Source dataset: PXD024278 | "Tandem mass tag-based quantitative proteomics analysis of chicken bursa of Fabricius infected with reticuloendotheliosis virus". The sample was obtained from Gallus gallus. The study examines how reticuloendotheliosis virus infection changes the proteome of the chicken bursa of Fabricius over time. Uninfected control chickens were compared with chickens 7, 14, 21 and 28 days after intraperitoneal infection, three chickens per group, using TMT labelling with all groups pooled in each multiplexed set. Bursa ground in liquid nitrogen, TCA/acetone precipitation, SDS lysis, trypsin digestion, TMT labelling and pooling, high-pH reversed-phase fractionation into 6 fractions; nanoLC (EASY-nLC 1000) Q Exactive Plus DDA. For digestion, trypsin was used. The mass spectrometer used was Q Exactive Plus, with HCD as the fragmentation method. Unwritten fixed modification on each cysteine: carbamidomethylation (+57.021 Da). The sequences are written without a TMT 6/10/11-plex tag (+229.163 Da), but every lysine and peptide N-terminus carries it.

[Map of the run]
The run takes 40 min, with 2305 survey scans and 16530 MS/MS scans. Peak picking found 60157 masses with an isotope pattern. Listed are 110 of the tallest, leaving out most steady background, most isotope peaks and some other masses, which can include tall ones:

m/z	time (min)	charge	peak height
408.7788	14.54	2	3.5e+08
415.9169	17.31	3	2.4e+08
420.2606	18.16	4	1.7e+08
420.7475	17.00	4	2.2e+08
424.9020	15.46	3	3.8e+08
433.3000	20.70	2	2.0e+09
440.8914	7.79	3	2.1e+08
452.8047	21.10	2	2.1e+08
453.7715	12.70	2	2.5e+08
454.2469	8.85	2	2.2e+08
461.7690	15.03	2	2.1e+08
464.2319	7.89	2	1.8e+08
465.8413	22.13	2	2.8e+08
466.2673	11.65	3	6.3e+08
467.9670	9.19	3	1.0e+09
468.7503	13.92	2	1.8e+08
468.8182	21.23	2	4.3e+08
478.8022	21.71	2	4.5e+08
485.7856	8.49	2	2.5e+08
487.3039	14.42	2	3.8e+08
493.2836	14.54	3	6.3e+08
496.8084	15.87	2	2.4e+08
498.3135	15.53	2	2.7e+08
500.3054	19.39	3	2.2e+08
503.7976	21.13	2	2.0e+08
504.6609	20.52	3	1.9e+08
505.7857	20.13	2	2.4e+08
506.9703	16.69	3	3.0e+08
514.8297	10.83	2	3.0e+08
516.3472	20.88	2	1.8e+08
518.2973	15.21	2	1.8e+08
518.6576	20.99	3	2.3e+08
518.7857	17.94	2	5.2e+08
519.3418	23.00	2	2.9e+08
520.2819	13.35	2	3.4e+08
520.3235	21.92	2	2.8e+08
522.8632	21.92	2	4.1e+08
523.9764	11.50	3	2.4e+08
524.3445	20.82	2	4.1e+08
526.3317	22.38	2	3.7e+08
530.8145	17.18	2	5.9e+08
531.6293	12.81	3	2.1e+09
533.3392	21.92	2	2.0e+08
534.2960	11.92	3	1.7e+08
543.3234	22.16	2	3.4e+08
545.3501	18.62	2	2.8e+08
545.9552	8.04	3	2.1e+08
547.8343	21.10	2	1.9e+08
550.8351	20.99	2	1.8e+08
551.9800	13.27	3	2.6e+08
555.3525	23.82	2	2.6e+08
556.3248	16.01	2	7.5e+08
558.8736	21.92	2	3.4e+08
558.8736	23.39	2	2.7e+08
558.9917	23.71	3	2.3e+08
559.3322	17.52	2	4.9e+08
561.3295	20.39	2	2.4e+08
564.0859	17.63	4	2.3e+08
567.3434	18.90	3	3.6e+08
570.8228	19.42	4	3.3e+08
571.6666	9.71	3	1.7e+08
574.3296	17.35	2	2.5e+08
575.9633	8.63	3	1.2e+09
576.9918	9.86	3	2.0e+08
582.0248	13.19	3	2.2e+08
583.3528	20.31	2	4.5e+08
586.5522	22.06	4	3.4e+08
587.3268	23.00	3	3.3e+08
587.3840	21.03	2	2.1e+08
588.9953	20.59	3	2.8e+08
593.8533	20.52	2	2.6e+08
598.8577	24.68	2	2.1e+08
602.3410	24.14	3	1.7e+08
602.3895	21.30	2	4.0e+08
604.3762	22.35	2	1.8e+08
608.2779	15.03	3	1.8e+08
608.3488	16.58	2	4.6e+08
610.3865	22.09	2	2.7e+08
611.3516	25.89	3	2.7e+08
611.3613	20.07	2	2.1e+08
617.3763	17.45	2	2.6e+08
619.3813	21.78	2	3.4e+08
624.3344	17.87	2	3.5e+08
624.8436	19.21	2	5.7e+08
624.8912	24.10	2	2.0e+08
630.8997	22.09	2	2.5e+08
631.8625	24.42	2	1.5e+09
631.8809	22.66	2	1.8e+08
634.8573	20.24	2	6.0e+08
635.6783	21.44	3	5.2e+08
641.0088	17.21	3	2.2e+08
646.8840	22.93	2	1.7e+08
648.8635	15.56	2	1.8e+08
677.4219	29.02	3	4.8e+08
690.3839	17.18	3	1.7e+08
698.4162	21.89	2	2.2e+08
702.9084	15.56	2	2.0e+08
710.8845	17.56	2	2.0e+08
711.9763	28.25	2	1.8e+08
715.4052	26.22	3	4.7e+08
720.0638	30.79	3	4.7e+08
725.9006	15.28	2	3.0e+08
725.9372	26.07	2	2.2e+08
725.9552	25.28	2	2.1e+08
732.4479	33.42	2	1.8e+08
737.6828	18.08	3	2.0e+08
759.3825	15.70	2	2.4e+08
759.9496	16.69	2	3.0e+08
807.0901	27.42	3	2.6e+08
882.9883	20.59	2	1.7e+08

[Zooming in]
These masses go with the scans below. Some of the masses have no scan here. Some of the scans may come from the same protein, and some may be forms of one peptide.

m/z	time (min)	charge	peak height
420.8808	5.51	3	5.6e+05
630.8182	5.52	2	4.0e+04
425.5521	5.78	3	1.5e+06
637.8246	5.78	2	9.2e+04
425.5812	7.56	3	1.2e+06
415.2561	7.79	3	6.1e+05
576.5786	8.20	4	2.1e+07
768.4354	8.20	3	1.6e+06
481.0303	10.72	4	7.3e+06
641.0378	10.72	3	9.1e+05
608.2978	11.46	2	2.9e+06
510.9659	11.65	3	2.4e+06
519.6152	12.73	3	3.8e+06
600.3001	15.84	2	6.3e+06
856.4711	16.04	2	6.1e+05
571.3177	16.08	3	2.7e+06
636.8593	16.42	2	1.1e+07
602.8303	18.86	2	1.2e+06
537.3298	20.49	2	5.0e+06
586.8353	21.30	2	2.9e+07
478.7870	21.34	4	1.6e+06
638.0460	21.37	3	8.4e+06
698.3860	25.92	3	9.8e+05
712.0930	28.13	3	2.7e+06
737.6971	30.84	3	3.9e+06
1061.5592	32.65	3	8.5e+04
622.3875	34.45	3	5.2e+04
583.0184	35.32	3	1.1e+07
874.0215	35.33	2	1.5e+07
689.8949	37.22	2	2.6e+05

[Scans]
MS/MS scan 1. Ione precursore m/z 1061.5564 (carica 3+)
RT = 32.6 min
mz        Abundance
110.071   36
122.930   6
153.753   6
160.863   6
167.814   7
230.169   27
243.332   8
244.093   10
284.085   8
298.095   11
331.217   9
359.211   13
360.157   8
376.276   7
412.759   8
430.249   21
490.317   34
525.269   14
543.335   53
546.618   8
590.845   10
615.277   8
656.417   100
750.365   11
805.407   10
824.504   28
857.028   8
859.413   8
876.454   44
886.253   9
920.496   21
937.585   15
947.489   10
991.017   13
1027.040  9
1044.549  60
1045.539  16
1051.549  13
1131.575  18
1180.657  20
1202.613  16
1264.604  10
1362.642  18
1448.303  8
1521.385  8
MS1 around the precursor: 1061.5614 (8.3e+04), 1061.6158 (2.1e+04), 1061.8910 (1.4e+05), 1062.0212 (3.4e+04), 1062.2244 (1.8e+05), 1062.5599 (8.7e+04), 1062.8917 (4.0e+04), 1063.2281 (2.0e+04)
Best match: EALLPALQDVSVAFHCASPAPSSDNK
Reliability: near certain, 99%
Fragment annotation: 656.417 b4+, 1044.549 y8+, 543.335 b3+, 876.454 y6+, 110.071 imm(H), 490.317 y2+, 824.504 b6+, 230.169 intact tag, 430.249 b2+, 1180.657 b9+, 1362.642 y11+, 1131.575 y9+, 1202.613 y10+, 937.585 b7+, 991.017 b16++, 359.211 b1+, 298.095 int(HC), 750.365 y12++, 244.093 int(QD), 947.489 y7+, 331.217 a1+, 859.413 y14++, 376.276 y1+

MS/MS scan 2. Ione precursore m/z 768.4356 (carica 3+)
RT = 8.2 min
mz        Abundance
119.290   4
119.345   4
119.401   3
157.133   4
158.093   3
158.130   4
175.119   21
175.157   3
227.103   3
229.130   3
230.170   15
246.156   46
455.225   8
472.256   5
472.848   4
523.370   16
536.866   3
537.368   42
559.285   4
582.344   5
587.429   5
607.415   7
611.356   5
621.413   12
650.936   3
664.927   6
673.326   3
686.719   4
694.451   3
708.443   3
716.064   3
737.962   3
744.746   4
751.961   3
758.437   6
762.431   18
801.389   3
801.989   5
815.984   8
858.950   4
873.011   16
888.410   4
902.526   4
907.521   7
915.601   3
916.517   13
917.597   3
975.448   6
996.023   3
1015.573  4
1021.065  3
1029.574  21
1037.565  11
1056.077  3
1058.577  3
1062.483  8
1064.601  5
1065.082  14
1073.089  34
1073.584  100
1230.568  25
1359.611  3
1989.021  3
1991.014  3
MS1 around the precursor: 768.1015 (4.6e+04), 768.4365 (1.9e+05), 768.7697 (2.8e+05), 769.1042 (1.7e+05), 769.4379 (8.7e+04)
Best match: KKEPASSSQNSPEAR
Reliability: near certain, 99%
Fragment annotation: 246.156 y2+, 537.368 b3++, 1230.568 y12+, 1029.574 b13++, 175.119 y1+, 762.431 precursor-H2O+++, 873.011 b10++, 230.170 intact tag, 1065.082 b14++, 916.517 b11++, 621.413 b5++, 455.225 y4-NH3+, 1062.483 y10+, 815.984 b9++, 907.521 b11-H2O++, 975.448 y9+, 664.927 b6++, 472.256 y4+, 587.429 b1+, 858.950 y14++, 559.285 y5+, 888.410 y8+, 472.848 b2++, 708.443 b7++, 673.326 y6+, 751.961 b8++, 1021.065 b13-NH3++, 229.130 y2-NH3+, 1056.077 b14-H2O++, 801.389 y7+, 158.093 y1-NH3+, 1359.611 y13+, 227.103 int(EP)

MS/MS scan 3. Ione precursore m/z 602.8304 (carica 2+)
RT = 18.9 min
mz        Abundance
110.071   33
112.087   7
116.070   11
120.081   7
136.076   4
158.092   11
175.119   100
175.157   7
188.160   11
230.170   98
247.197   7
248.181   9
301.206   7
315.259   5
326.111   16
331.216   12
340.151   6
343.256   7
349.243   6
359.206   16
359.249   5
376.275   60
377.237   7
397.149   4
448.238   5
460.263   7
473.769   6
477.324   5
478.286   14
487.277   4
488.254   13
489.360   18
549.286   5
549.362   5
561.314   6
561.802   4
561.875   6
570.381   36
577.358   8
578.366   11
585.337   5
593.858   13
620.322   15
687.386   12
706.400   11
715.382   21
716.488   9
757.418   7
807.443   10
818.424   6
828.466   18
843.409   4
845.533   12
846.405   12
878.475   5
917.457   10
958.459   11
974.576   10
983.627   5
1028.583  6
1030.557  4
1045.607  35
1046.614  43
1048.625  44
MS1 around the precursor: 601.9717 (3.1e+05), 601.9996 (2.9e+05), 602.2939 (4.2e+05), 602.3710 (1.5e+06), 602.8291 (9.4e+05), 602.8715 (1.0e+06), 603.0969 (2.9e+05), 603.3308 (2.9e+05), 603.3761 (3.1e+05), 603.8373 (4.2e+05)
Best match: W(+31.99)TAPEALR
Reliability: very likely, 85%
Next best: W(+31.99)TAPEAIR - long shot, 5%
The sequence fits with Ile and with Leu.
Fragment annotation (best match): 175.119 y1+, 230.170 intact tag, 620.322 b3+, 158.092 y1-NH3+, 917.457 b6+, 112.087 imm(R-NH3), 757.418 y7+, 549.286 b2+, 585.337 y5+, 448.238 b1+

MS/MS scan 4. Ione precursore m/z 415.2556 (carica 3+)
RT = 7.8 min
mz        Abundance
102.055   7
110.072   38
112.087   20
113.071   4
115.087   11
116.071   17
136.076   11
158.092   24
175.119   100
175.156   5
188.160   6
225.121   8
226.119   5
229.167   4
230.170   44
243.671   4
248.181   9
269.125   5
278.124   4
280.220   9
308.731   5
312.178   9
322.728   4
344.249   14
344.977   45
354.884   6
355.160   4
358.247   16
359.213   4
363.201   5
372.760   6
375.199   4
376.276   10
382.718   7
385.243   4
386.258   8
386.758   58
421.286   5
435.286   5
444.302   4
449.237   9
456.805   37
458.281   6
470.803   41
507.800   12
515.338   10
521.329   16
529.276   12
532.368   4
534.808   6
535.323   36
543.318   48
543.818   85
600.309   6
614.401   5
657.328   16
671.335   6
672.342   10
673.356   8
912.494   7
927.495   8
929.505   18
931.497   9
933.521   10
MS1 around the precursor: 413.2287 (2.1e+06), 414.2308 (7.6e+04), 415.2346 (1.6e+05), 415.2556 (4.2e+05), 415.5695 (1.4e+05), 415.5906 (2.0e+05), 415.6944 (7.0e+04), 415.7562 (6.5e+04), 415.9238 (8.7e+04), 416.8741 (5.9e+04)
Best match: KGAGPAER
Reliability: near certain, 99%
Fragment annotation: 175.119 y1+, 386.758 b4++, 230.170 intact tag, 470.803 b6++, 535.323 b7++, 158.092 y1-NH3+, 112.087 imm(R-NH3), 657.328 y7+, 358.247 b3++, 529.276 y5+, 102.055 imm(E), 600.309 y6+, 226.119 int(AGP), 435.286 b5++, 322.728 b2++, 355.160 int(GPAE), 375.199 y3+

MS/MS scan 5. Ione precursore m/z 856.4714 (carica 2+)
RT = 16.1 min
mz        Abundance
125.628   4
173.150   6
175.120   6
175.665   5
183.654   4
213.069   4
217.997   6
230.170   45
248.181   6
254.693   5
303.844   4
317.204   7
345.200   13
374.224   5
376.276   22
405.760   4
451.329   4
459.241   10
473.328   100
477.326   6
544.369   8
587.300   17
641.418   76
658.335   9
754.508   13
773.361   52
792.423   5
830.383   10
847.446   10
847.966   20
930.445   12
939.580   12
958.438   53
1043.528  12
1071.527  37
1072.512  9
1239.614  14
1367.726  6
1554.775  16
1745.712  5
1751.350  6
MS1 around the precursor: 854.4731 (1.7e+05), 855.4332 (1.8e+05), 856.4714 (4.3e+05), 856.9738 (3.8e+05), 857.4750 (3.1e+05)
Best match: DNQADGQLPAPK
Reliability: near certain, 99%
Fragment annotation: 473.328 y2+, 641.418 y4+, 958.438 b7+, 773.361 b5+, 230.170 intact tag, 1071.527 b8+, 376.276 y1+, 847.966 precursor-NH3++, 587.300 b3+, 1239.614 b10+, 345.200 b1+, 754.508 y5+, 1043.528 a8+, 939.580 y7+, 930.445 a7+, 459.241 b2+, 830.383 b6+, 658.335 b4+, 544.369 y3+, 317.204 a1+

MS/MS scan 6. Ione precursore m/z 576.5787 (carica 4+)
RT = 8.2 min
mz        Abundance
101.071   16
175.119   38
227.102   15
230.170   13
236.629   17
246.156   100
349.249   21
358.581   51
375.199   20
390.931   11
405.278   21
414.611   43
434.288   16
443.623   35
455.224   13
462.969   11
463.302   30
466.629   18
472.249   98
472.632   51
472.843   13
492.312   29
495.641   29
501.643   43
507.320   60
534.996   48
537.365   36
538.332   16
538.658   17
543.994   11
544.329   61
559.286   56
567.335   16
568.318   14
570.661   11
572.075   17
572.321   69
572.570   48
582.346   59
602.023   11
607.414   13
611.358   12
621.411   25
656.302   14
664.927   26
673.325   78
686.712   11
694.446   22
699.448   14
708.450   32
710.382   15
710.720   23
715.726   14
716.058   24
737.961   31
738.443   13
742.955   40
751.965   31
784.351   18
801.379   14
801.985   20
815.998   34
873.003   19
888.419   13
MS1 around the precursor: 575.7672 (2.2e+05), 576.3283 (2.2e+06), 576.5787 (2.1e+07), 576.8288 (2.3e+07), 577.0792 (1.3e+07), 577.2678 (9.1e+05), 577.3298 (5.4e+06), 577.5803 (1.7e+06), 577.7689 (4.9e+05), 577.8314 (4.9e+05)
Same neutral mass as scan 2, at another charge and at about the same time. Recurring here: that scan's b10++, y1+, y2+, y4+, y5+, y6+, y7+ and y8+.
Best match: KKEPASSSQNSPEAR
Reliability: near certain, 99%
Fragment annotation: 246.156 y2+, 472.249 y4+, 673.325 y6+, 572.321 precursor-NH3++++, 544.329 b9+++, 582.346 b10+++, 559.286 y5+, 358.581 b3+++, 472.632 b7+++, 572.570 precursor-NH3++++ 13C, 501.643 b8+++, 414.611 b5+++, 742.955 b8-H2O++, 175.119 y1+, 537.365 b3++, 443.623 b6+++, 815.998 b9++, 708.450 b7++, 751.965 b8++, 664.927 b6++, 621.411 b5++, 375.199 y3+, 873.003 b10++, 784.351 y7-NH3+, 572.075 precursor-H2O++++, 236.629 y4++, 101.071 imm(Q), 227.102 int(EP), 801.379 y7+, 656.302 y6-NH3+, 699.448 b7-H2O++, 888.419 y8+, 230.170 intact tag, 455.224 y4-NH3+, 472.843 b2++, 611.358 b11+++, 686.712 b13+++, 390.931 b4+++

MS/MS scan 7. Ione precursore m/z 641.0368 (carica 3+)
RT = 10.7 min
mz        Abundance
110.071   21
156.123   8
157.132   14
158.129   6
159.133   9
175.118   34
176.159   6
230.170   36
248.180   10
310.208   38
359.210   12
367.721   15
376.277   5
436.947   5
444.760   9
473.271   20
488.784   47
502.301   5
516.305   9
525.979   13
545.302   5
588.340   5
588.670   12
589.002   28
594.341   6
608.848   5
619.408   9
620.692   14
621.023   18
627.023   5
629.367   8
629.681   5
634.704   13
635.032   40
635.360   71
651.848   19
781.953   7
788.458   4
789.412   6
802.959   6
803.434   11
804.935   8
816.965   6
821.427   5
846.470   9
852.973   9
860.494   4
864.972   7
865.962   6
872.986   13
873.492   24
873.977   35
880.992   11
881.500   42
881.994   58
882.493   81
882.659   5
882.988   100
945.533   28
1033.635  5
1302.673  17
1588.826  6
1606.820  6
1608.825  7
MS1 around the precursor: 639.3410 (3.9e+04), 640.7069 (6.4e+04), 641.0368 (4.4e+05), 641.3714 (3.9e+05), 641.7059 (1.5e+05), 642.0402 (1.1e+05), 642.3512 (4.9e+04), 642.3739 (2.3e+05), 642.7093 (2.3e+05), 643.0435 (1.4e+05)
Best match: ENKDLEDSKR
Reliability: very likely, 95%
Fragment annotation: 635.360 precursor-NH3+++, 488.784 y6++, 635.032 precursor-H2O+++, 310.208 y3++, 230.170 intact tag, 175.118 y1+, 945.533 b4+, 473.271 b4++, 651.848 b7++, 1302.673 b7+, 367.721 y4++, 359.210 b1+, 619.408 y3+, 781.953 y9++, 594.341 b6++

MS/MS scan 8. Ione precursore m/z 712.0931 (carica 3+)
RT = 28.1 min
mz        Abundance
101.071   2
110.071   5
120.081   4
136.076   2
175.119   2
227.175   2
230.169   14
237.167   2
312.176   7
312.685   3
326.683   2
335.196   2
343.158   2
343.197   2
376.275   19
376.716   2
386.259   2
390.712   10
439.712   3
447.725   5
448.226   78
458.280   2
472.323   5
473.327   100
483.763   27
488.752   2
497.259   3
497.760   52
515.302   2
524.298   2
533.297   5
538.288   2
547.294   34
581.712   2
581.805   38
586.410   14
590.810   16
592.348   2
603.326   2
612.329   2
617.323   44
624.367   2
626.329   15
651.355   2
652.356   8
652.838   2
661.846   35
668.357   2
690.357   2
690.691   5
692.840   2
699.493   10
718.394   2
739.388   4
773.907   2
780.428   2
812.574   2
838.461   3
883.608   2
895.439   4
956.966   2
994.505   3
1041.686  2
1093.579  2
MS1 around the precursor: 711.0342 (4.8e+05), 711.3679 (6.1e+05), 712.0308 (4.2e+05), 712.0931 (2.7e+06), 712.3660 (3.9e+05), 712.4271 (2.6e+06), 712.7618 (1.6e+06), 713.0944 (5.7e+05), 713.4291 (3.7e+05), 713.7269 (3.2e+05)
Best match: VEGHQDVVSAALLIPK
Reliability: near certain, 99%
Fragment annotation: 473.327 y2+, 448.226 b6++, 497.760 b7++, 617.323 b10-H2O++, 581.805 b9-H2O++, 661.846 b11++, 547.294 b8++, 376.275 y1+, 590.810 b9++, 626.329 b10++, 230.169 intact tag, 586.410 y3+, 699.493 y4+, 390.712 b5++, 652.356 b4+, 110.071 imm(H), 895.439 b6+, 994.505 b7+, 439.712 b6-NH3++, 812.574 y5+, 515.302 b3+, 883.608 y6+, 1041.686 y8+, 652.838 b11-H2O++, 718.394 b12++, 458.280 b2+, 1093.579 b8+, 237.167 y2++, 343.197 int(SAAL), 488.752 b7-H2O++, 326.683 b4++, 227.175 int(LL), 343.158 int(QDV), 624.367 a4+, 538.288 b8-H2O++, 101.071 imm(Q)

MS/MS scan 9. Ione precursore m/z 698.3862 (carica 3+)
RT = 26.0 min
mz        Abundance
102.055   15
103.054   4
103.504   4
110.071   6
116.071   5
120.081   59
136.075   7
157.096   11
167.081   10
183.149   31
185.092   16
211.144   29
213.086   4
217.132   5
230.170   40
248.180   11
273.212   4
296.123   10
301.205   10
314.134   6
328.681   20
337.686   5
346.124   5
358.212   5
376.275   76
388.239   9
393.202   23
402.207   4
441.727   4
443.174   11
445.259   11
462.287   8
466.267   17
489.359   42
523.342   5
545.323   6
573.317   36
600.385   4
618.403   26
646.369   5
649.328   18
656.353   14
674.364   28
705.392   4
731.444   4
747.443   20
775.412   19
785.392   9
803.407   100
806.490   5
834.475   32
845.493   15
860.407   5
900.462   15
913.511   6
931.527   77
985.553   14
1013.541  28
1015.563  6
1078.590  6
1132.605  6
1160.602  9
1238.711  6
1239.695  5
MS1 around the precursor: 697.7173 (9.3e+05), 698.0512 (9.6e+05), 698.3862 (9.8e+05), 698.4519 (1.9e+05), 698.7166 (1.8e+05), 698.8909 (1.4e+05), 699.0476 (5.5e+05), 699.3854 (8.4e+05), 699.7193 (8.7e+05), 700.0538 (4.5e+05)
Best match: none found

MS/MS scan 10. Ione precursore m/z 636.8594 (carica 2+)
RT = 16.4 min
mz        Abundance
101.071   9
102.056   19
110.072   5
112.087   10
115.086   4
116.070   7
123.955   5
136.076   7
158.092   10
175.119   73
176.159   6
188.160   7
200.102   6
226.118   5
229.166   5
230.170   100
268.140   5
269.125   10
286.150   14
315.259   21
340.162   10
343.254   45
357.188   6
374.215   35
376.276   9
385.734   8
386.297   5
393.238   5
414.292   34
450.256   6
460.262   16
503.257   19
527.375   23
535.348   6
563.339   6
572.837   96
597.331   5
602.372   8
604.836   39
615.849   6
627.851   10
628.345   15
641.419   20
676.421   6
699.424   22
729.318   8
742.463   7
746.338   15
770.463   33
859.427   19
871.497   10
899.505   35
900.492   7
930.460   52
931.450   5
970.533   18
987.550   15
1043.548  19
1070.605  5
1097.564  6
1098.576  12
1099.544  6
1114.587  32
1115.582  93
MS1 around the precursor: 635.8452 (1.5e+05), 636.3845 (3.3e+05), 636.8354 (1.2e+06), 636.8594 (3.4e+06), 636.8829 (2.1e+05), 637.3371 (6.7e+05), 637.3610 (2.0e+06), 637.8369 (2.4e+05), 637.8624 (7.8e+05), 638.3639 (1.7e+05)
Best match: LALNEEAQR
Reliability: near certain, 99%
Fragment annotation: 230.170 intact tag, 175.119 y1+, 930.460 y8+, 343.254 b1+, 899.505 b6+, 374.215 y3+, 414.292 b2+, 770.463 b5+, 527.375 b3+, 315.259 a1+, 641.419 b4+, 503.257 y4+, 859.427 y7+, 102.056 imm(E), 970.533 b7+, 746.338 y6+, 628.345 precursor-NH3++, 286.150 y2-NH3+, 112.087 imm(R-NH3), 158.092 y1-NH3+, 627.851 precursor-H2O++, 101.071 imm(Q), 729.318 y6-NH3+, 742.463 a5+, 200.102 int(AQ), 357.188 y3-NH3+, 386.297 a2+

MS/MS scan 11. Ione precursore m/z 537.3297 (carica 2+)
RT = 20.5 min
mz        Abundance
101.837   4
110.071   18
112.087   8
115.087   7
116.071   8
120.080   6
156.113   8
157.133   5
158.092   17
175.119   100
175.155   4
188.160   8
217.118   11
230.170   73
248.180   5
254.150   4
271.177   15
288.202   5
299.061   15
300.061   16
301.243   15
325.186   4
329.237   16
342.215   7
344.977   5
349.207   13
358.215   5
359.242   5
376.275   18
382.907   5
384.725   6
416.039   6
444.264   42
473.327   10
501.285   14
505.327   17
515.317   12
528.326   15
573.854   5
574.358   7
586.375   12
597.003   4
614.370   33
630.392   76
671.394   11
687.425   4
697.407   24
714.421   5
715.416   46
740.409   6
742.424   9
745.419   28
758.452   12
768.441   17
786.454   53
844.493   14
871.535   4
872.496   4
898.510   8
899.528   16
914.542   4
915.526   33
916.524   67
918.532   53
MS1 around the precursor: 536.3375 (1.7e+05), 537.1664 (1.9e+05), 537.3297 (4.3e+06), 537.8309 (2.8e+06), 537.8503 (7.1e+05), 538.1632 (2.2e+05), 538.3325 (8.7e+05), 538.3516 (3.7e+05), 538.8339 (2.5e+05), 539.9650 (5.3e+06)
Best match: VN(+0.98)GLTAIR
Reliability: near certain, 99%
Fragment annotation: 175.119 y1+, 630.392 y6+, 230.170 intact tag, 786.454 b6+, 715.416 b5+, 444.264 b2+, 614.370 b4+, 745.419 y7+, 697.407 b5-H2O+, 768.441 b6-H2O+, 158.092 y1-NH3+, 329.237 b1+, 271.177 y2-NH3+, 301.243 a1+, 528.326 precursor-H2O++, 501.285 b3+, 586.375 a4+, 112.087 imm(R-NH3), 342.215 y3-NH3+, 359.242 y3+, 288.202 y2+, 687.425 a5+

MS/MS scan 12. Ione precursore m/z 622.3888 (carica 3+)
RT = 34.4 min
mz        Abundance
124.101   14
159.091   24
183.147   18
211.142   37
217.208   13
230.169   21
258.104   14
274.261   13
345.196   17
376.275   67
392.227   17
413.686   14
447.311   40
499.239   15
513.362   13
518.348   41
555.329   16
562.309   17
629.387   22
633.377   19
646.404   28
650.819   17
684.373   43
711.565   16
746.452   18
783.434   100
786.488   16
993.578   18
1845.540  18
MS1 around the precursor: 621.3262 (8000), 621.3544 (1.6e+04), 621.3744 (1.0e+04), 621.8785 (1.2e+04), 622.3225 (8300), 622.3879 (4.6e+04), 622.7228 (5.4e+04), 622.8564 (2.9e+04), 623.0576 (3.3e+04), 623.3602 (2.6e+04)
Best match: DPQ(+0.98)LVPILIQAAK
Reliability: very likely, 95%
Fragment annotation: 783.434 b5+, 376.275 y1+, 684.373 b4+, 518.348 y3+, 447.311 y2+, 211.142 int(PI), 646.404 y4+, 230.169 intact tag, 183.147 int(PI-CO), 993.578 b7+, 345.196 b1+

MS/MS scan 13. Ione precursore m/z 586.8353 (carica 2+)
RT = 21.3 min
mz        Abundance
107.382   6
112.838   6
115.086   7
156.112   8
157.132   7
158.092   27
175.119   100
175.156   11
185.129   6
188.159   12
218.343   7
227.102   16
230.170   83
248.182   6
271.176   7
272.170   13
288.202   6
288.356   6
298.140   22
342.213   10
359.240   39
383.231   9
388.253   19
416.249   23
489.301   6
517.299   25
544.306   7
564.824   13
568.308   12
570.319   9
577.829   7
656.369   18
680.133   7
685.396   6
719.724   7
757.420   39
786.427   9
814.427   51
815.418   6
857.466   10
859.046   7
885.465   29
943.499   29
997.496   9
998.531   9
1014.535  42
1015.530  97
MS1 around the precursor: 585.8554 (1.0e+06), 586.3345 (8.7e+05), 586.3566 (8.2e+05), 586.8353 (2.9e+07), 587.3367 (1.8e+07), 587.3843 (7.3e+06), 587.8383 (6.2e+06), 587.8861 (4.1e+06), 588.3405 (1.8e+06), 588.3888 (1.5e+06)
Against scan 3, the neutral mass is about 31.99 Da lighter. Shared peaks include that scan's y1+ and y7+. Shifted by that mass: that scan's b1+ to 416.249, b2+ to 517.299, b6+ to 885.465.
Best match: WTAPEALR
Reliability: very likely, 90%
Next best: WTAPEAIR - long shot, 10%
The sequence fits with Ile and with Leu.
Fragment annotation (best match): 175.119 y1+, 230.170 intact tag, 814.427 b5+, 757.420 y7+, 359.240 y3+, 885.465 b6+, 158.092 y1-NH3+, 517.299 b2+, 416.249 b1+, 298.140 int(APE), 388.253 a1+, 656.369 y6+, 227.102 int(PE), 568.308 y5-NH3+, 857.466 a6+, 342.213 y3-NH3+, 570.319 b3-H2O+, 157.132 int(AL-CO), 577.829 precursor-H2O++, 271.176 y2-NH3+, 489.301 a2+, 288.202 y2+, 185.129 int(AL)

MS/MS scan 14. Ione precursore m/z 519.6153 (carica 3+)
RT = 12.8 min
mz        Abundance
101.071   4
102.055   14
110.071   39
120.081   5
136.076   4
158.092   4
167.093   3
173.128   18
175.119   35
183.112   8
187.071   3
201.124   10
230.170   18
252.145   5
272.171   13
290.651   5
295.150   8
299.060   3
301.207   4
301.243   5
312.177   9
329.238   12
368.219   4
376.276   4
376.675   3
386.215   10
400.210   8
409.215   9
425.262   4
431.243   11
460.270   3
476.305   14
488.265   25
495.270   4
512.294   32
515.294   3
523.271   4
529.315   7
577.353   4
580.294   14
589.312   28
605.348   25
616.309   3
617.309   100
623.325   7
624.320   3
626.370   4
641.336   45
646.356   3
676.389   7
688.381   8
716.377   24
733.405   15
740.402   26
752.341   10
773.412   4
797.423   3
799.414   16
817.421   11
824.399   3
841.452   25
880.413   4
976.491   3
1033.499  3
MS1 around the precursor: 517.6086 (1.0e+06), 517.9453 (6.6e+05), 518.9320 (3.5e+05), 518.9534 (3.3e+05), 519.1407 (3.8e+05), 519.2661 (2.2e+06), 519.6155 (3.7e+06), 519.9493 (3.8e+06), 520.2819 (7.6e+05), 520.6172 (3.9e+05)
Best match: SGGGEVTVESLHR
Reliability: very likely, 90%
Fragment annotation: 617.309 b5+, 641.336 y5+, 110.071 imm(H), 175.119 y1+, 512.294 y4+, 589.312 a5+, 740.402 y6+, 841.452 y7+, 488.265 b4+, 716.377 b6+, 173.128 int(VT-CO), 230.170 intact tag, 799.414 b7-H2O+, 102.055 imm(E), 431.243 b3+, 817.421 b7+, 201.124 int(VT), 312.177 y2+, 183.112 int(VT-H2O), 295.150 y2-NH3+, 688.381 a6+, 623.325 y5-H2O+, 495.270 y4-NH3+, 158.092 y1-NH3+, 425.262 y3+, 187.071 int(GE), 460.270 a4+
Likely interfering peptide: VFEAGAGDGHNPR, 3+, precursor 519.26. Ions: 272.171 y2+, 386.215 y3+, 476.305 b2+, 523.271 y4+, 580.294 y5+, 605.348 b3+, 676.389 b4+, 733.405 b5+, 752.341 y7+, 976.491 b8+

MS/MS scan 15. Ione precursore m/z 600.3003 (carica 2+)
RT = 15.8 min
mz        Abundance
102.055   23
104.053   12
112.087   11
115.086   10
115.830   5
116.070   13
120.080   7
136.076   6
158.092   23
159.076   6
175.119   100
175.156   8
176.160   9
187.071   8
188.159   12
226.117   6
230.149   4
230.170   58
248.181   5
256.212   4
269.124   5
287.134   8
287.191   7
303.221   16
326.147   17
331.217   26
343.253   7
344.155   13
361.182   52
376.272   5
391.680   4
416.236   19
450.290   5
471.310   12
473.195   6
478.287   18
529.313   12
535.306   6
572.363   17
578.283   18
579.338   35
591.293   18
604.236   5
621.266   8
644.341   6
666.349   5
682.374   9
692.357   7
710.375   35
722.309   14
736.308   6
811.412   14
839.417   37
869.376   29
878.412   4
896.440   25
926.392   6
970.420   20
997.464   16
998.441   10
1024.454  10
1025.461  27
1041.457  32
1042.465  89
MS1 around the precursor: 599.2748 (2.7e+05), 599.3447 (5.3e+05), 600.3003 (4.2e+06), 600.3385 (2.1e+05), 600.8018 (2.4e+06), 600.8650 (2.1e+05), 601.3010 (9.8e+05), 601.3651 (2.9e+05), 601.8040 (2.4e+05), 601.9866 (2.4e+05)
Best match: TFTMEGER
Reliability: near certain, 99%
Fragment annotation: 175.119 y1+, 230.170 intact tag, 361.182 y3+, 839.417 b5+, 710.375 b4+, 579.338 b3+, 869.376 y7+, 331.217 b1+, 896.440 b6+, 158.092 y1-NH3+, 102.055 imm(E), 591.293 precursor-H2O++, 478.287 b2+, 303.221 a1+, 722.309 y6+, 344.155 y3-NH3+, 104.053 imm(M), 112.087 imm(R-NH3), 682.374 a4+, 187.071 int(EG), 621.266 y5+, 287.134 y2-NH3+, 692.357 b4-H2O+, 120.080 imm(F), 159.076 int(EG-CO), 473.195 y4-NH3+, 450.290 a2+, 604.236 y5-NH3+

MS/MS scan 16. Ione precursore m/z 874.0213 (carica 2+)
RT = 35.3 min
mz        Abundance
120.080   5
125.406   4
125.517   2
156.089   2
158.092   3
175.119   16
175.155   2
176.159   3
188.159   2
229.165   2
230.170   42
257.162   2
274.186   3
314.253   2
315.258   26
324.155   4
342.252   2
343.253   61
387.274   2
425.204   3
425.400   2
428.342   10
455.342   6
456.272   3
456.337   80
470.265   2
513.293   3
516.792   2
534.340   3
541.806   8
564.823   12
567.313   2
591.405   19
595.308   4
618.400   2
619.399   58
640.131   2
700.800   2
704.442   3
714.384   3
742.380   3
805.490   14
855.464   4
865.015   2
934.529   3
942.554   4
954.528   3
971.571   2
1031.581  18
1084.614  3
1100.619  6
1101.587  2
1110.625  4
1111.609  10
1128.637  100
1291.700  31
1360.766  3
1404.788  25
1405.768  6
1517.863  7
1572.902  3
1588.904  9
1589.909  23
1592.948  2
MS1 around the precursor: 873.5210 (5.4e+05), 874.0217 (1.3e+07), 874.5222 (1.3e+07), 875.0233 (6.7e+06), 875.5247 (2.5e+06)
Best match: LLYPPETGLFLVR
Reliability: near certain, 99%
Fragment annotation: 1128.637 y10+, 456.337 b2+, 343.253 b1+, 619.399 b3+, 230.170 intact tag, 1291.700 y11+, 315.258 a1+, 1404.788 y12+, 591.405 a3+, 1031.581 y9+, 175.119 y1+, 805.490 y7+, 564.823 y10++, 1111.609 y10-NH3+, 428.342 a2+, 1100.619 b8+, 120.080 imm(F), 595.308 int(PPETGL), 942.554 b6+, 324.155 int(PPE), 1110.625 y10-H2O+, 1572.902 b12+, 934.529 y8+, 158.092 y1-NH3+, 704.442 y6+, 534.340 y4+, 1360.766 b10+, 274.186 y2+, 425.204 int(PPET), 257.162 y2-NH3+, 387.274 y3+, 865.015 precursor-H2O++

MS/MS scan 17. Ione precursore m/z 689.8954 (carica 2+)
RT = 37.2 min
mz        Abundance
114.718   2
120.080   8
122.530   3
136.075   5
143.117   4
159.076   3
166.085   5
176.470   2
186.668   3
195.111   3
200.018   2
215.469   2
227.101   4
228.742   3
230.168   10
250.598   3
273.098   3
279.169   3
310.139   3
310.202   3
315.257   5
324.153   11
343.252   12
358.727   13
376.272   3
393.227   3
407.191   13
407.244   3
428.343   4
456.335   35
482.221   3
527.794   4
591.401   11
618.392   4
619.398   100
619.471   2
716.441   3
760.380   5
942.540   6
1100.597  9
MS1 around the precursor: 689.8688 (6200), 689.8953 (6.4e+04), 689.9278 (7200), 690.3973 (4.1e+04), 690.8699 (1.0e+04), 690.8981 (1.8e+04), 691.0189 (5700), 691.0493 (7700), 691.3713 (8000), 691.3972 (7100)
Against scan 16, the neutral mass is about 368.25 Da lighter. Shared peaks include that scan's b1+, b2+, b3+, b6+ and b8+. Shifted by that mass: scan 16's y4+ to 166.085 (y1+ here), y10+ to 760.380 (y7+ here).
Best match: LLYPPETGLF
Reliability: near certain, 99%
Fragment annotation: 619.398 b3+, 456.335 b2+, 343.252 b1+, 591.401 a3+, 324.153 int(PPE), 230.168 intact tag, 1100.597 b8+, 120.080 imm(F), 942.540 b6+, 315.257 a1+, 136.075 imm(Y), 760.380 y7+, 166.085 y1+, 428.343 a2+, 227.101 int(PE), 159.076 int(TG), 716.441 b4+, 482.221 int(PPETG), 279.169 y2+, 195.111 int(PP)

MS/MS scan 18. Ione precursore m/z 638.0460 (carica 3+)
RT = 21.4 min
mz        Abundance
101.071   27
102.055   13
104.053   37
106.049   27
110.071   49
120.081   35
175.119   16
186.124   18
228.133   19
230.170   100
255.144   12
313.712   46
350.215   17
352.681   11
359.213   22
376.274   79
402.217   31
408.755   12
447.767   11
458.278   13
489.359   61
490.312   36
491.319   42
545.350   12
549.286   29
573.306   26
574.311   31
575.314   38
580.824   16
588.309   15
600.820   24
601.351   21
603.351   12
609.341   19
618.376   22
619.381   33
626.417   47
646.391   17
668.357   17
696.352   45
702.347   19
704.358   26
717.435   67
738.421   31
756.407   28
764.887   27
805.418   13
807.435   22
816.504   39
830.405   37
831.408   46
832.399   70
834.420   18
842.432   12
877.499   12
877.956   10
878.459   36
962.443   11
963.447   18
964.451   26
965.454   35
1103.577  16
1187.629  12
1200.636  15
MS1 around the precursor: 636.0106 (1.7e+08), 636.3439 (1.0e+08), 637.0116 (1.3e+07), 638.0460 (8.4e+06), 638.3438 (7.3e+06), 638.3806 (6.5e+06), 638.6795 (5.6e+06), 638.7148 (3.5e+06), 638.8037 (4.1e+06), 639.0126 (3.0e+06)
Best match: TTITAVQENVHLK
Reliability: near certain, 99%
Fragment annotation: 230.170 intact tag, 376.274 y1+, 717.435 b5+, 489.359 y2+, 110.071 imm(H), 626.417 y3+, 313.712 y3++, 816.504 b6+, 101.071 imm(Q), 646.391 b4+, 102.055 imm(E), 545.350 b3+

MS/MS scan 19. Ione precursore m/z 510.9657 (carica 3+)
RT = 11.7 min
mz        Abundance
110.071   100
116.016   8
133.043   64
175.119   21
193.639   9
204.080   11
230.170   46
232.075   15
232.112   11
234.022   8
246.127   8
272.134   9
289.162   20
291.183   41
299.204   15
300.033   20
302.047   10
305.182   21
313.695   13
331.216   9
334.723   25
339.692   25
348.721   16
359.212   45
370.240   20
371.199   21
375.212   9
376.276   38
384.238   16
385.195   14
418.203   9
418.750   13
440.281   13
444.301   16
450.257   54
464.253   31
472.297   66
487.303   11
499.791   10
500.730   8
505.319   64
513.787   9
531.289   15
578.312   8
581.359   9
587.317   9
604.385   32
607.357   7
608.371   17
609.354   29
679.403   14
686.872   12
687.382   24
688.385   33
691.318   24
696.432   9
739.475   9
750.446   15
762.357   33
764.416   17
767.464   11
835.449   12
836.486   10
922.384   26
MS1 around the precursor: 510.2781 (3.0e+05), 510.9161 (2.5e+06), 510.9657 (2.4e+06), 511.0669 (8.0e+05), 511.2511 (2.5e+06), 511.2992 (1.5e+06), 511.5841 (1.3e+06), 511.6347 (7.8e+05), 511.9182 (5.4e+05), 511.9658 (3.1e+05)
Best match: RAPAAACVEK
Reliability: near certain, 99%
Fragment annotation: 133.043 imm(C(cam)), 505.319 y2+, 230.170 intact tag, 376.276 y1+, 604.385 y3+, 464.253 b7++, 608.371 b4-NH3+, 764.416 y4+, 348.721 b5++, 384.238 b6++, 750.446 b6-NH3+, 679.403 b5-NH3+, 440.281 b2-NH3+, 835.449 y5+, 487.303 y2-H2O+, 767.464 b6+, 193.639 b1++, 696.432 b5+, 739.475 a6+, 513.787 b8++, 578.312 b9++
Likely interfering peptide: ELHCACLENR, 3+, precursor 510.92. Ions: 175.119 y1+, 289.162 y2+, 418.203 y3+, 472.297 b2+, 531.289 y4+, 609.354 b3+, 691.318 y5+, 762.357 y6+, 922.384 y7+

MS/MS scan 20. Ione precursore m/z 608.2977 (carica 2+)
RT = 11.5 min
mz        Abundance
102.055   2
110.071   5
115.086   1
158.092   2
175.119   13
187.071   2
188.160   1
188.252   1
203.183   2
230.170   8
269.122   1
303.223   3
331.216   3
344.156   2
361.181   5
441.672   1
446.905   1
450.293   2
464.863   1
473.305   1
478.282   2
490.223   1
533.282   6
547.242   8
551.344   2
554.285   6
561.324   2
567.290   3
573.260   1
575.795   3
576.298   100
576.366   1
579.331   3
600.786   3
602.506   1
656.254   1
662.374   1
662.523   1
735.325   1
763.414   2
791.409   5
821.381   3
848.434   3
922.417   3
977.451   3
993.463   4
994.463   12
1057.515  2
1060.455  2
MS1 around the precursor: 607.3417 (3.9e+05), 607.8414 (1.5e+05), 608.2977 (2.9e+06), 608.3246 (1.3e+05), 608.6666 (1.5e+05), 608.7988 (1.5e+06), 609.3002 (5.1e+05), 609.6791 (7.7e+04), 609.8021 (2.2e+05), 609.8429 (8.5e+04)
Relative to scan 15, this peptide measures about 15.99 Da heavier. The peaks in common include scan 15's b1+, b2+, b3+, y1+ and y3+.
Best match: TFTM(+15.99)EGER
Reliability: near certain, 99%
Fragment annotation: 576.298 precursor-CH4SO++, 175.119 y1+, 230.170 intact tag, 361.181 y3+, 791.409 b5-CH4SO+, 331.216 b1+, 821.381 y7-CH4SO+, 303.223 a1+, 848.434 b6-CH4SO+, 579.331 b3+, 158.092 y1-NH3+, 344.156 y3-NH3+, 478.282 b2+, 450.293 a2+, 102.055 imm(E), 561.324 b3-H2O+, 573.260 y5-CH4SO+, 490.223 y4+

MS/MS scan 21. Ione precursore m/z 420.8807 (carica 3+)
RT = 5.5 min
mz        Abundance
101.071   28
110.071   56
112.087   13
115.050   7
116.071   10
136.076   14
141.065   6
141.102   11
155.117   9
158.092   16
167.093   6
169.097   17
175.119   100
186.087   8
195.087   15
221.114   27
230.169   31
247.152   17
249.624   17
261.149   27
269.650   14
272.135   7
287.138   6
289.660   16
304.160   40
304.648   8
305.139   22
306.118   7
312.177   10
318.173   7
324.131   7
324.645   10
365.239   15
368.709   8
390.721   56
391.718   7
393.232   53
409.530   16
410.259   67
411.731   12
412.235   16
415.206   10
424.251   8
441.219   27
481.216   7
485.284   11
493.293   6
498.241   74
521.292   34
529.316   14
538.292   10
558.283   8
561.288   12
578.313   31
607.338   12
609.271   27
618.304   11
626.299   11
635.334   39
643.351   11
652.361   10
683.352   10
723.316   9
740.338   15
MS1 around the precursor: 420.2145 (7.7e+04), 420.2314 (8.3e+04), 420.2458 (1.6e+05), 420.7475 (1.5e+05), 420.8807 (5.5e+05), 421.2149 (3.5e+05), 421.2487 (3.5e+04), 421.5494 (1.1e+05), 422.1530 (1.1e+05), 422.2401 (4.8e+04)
Best match: YQGGQGHER
Reliability: near certain, 99%
Fragment annotation: 175.119 y1+, 498.241 y4+, 110.071 imm(H), 393.232 b1+, 304.160 y2+, 635.334 b4+, 521.292 b2+, 578.313 b3+, 230.169 intact tag, 101.071 imm(Q), 609.271 y5-NH3+, 221.114 y3++, 441.219 y3+, 305.139 y5-NH3++, 249.624 y4++, 158.092 y1-NH3+, 365.239 a1+, 195.087 int(GH), 740.338 y7+, 136.076 imm(Y), 112.087 imm(R-NH3), 607.338 a4+, 561.288 b3-NH3+, 626.299 y5+, 618.304 b4-NH3+, 415.206 precursor-NH3+++, 723.316 y7-NH3+, 304.648 y5-H2O++, 186.087 int(QG), 481.216 y4-NH3+, 115.050 int(GG), 306.118 int(GHE-H2O), 324.131 int(GHE), 167.093 int(GH-CO), 493.293 a2+, 287.138 y2-NH3+

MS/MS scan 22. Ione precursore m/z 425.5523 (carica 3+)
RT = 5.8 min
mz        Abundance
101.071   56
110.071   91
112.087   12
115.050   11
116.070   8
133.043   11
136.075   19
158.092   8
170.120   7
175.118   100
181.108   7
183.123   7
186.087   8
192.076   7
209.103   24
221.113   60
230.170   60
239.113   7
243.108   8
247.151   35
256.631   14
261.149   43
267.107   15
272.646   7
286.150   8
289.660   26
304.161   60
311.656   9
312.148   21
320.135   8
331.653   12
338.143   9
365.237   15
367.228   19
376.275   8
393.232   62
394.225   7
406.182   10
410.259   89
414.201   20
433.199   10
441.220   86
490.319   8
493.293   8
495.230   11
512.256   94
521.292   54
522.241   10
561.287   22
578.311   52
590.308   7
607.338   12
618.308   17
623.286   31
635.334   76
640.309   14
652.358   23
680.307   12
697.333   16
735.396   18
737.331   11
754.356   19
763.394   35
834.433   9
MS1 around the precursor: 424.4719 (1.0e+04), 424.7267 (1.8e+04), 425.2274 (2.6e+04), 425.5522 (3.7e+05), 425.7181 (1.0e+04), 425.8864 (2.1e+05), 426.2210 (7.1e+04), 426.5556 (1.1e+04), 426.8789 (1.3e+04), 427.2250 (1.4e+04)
Best match: YQGGQAHER
Reliability: near certain, 99%
Fragment annotation: 175.118 y1+, 512.256 y4+, 110.071 imm(H), 441.220 y3+, 635.334 b4+, 393.232 b1+, 304.161 y2+, 221.113 y3++, 230.170 intact tag, 101.071 imm(Q), 521.292 b2+, 578.311 b3+, 763.394 b5+, 623.286 y5-NH3+, 209.103 int(AH), 561.287 b3-NH3+, 312.148 y5-NH3++, 754.356 y7+, 136.075 imm(Y), 735.396 a5+, 618.308 b4-NH3+, 697.333 y6+, 267.107 int(HE), 365.237 a1+, 256.631 y4++, 640.309 y5+, 607.338 a4+, 680.307 y6-NH3+, 112.087 imm(R-NH3), 737.331 y7-NH3+, 495.230 y4-NH3+, 115.050 int(GG), 433.199 y8-NH3++, 834.433 b6+, 338.143 int(AHE), 311.656 y5-H2O++, 186.087 int(QG), 493.293 a2+, 158.092 y1-NH3+, 243.108 int(QGG), 286.150 y2-H2O+, 320.135 int(AHE-H2O), 181.108 int(AH-CO), 239.113 int(HE-CO)

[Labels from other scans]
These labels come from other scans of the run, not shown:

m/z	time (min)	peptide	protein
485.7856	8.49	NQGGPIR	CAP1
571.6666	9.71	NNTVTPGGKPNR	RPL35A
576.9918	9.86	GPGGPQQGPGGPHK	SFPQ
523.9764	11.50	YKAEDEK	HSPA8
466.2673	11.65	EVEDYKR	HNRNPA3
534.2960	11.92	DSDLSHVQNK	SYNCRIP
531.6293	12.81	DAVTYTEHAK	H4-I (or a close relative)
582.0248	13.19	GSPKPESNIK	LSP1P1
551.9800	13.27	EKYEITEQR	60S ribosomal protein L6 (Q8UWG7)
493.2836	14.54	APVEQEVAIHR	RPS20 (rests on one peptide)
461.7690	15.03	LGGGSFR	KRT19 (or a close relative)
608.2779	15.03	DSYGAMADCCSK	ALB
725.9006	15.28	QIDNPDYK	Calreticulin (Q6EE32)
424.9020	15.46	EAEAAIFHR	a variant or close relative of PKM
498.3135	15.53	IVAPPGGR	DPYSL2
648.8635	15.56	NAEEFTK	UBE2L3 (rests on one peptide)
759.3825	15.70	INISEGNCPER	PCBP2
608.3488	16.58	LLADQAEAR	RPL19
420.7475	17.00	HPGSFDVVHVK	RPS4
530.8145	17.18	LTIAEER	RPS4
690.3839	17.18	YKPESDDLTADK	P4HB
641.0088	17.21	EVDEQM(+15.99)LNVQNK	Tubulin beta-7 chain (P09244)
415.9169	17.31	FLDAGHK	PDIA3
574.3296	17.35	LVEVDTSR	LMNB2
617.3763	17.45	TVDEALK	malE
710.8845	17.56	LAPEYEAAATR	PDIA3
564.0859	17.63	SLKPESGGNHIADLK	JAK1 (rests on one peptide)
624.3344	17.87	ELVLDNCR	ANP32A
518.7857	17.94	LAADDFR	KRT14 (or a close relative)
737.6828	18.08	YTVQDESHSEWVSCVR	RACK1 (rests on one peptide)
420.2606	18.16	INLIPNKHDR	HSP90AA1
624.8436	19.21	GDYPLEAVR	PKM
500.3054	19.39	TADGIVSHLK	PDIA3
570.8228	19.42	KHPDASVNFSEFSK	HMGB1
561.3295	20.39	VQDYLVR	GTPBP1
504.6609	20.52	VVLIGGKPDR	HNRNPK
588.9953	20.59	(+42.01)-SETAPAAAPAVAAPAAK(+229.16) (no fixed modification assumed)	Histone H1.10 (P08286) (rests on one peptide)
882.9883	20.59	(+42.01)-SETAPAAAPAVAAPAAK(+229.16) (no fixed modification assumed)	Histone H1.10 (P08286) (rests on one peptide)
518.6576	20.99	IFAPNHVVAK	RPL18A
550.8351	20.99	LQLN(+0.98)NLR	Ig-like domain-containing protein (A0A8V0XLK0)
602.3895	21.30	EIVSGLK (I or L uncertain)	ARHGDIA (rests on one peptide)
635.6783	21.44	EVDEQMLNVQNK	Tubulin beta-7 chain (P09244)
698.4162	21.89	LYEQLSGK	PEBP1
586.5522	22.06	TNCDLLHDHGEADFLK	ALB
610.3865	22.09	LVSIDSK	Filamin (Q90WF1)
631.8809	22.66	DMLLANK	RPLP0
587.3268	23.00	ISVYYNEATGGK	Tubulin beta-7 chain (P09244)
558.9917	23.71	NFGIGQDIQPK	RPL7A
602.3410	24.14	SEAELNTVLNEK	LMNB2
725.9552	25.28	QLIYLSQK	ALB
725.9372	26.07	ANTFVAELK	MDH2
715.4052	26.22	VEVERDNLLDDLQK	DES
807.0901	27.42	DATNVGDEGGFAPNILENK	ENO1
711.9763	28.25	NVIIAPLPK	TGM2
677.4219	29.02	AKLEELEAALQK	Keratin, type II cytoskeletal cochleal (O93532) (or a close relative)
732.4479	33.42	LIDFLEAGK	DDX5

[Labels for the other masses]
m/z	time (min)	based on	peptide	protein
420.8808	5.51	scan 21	YQGGQGHER	ZNFX1
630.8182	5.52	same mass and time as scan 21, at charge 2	YQGGQGHER	ZNFX1
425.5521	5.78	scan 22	YQGGQAHER	ZNFX1
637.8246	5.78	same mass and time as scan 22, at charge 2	YQGGQAHER	ZNFX1
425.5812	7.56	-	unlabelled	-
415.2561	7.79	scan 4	KGAGPAER	PREB
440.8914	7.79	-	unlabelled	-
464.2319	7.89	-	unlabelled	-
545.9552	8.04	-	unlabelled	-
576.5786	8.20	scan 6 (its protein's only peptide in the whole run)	KKEPASSSQNSPEAR	TCEA1 (rests on one peptide)
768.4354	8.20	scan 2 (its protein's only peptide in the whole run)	KKEPASSSQNSPEAR	TCEA1 (rests on one peptide)
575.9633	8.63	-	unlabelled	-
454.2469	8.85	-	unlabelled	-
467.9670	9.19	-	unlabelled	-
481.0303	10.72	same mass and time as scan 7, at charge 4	ENKDLEDSKR	GOLM1
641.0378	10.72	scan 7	ENKDLEDSKR	GOLM1
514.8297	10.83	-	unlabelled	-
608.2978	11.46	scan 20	TFTM(+15.99)EGER	KIF11
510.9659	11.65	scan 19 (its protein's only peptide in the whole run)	RAPAAACVEK	SLC34A2 (rests on one peptide)
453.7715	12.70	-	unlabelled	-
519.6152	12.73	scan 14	SGGGEVTVESLHR	PREB
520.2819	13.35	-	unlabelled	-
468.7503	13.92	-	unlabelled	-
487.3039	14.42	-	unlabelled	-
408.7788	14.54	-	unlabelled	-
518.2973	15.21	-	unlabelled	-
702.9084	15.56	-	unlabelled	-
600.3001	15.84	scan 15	TFTMEGER	KIF11
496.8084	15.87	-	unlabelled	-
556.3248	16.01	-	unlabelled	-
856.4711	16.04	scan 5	DNQADGQLPAPK	GOLM1
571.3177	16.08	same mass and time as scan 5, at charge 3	DNQADGQLPAPK	GOLM1
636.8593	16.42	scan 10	LALNEEAQR	KIF11
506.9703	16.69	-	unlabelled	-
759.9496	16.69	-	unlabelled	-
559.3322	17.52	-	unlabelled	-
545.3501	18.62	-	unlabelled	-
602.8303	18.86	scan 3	W(+31.99)TAPEALR	CSK
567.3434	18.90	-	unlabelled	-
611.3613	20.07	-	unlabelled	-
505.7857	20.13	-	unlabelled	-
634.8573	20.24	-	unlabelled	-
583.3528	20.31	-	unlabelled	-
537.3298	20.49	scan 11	VN(+0.98)GLTAIR	GOLM1
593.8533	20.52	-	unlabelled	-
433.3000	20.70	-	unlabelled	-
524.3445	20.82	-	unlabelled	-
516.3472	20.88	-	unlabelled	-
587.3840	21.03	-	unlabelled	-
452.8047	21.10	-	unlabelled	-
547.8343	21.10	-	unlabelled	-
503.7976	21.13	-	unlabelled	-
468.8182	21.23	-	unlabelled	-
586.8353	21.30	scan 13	WTAPEALR	CSK
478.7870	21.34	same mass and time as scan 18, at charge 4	TTITAVQENVHLK	KIF11
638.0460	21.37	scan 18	TTITAVQENVHLK	KIF11
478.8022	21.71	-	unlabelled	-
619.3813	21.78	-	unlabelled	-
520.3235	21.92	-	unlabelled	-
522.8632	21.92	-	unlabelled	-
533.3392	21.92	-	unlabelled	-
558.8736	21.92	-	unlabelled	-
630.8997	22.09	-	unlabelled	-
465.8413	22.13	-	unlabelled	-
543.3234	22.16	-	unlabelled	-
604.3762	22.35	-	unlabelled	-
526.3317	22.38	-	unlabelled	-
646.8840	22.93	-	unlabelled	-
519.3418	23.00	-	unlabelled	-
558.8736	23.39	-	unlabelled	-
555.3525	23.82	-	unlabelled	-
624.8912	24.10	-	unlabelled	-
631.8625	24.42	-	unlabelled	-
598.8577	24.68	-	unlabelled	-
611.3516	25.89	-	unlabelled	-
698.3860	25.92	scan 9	unlabelled	-
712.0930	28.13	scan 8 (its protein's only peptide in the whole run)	VEGHQDVVSAALLIPK	WDFY1 (rests on one peptide)
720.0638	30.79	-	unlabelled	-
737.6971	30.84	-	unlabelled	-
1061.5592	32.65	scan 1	EALLPALQDVSVAFHCASPAPSSDNK	NSDHL
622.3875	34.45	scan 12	DPQ(+0.98)LVPILIQAAK	NSDHL
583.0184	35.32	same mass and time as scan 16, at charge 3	LLYPPETGLFLVR	CSK
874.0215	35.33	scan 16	LLYPPETGLFLVR	CSK
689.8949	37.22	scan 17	LLYPPETGLF	CSK

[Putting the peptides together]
- Scans 1 and 12: 2 peptides of Sterol-4-alpha-carboxylate 3-dehydrogenase, decarboxylating (NSDHL, A0A8V0YP23). These scans cover residues 61-86 and 180-192 of its 346 residues.
- Scans 3, 13, 16 and 17: 3 peptides of Tyrosine-protein kinase CSK (CSK, P41239). These scans cover residues 95-107 and 352-359 of its 450 residues.
- Scans 4 and 14: 2 peptides of Prolactin regulatory element binding (PREB, A0A8V0XWC7). These scans cover residues 116-123 and 128-140 of its 492 residues.
- Scans 5, 7 and 11: 3 peptides of Golgi membrane protein 1 (GOLM1, A0A8V0XUQ5). These scans cover residues 179-200 and 235-242 of its 374 residues.
- Scans 10, 15, 18 and 20: 3 peptides of Kinesin family member 11 (KIF11, A0A8V0ZCA0). These scans cover residues 268-275, 911-923 and 1062-1070 of its 1221 residues.
- Scans 21 and 22: 2 peptides of Zinc finger NFX1-type containing 1 (ZNFX1, A0A8V1A0C1). These scans cover residues 104-112 and 180-188 of its 1844 residues.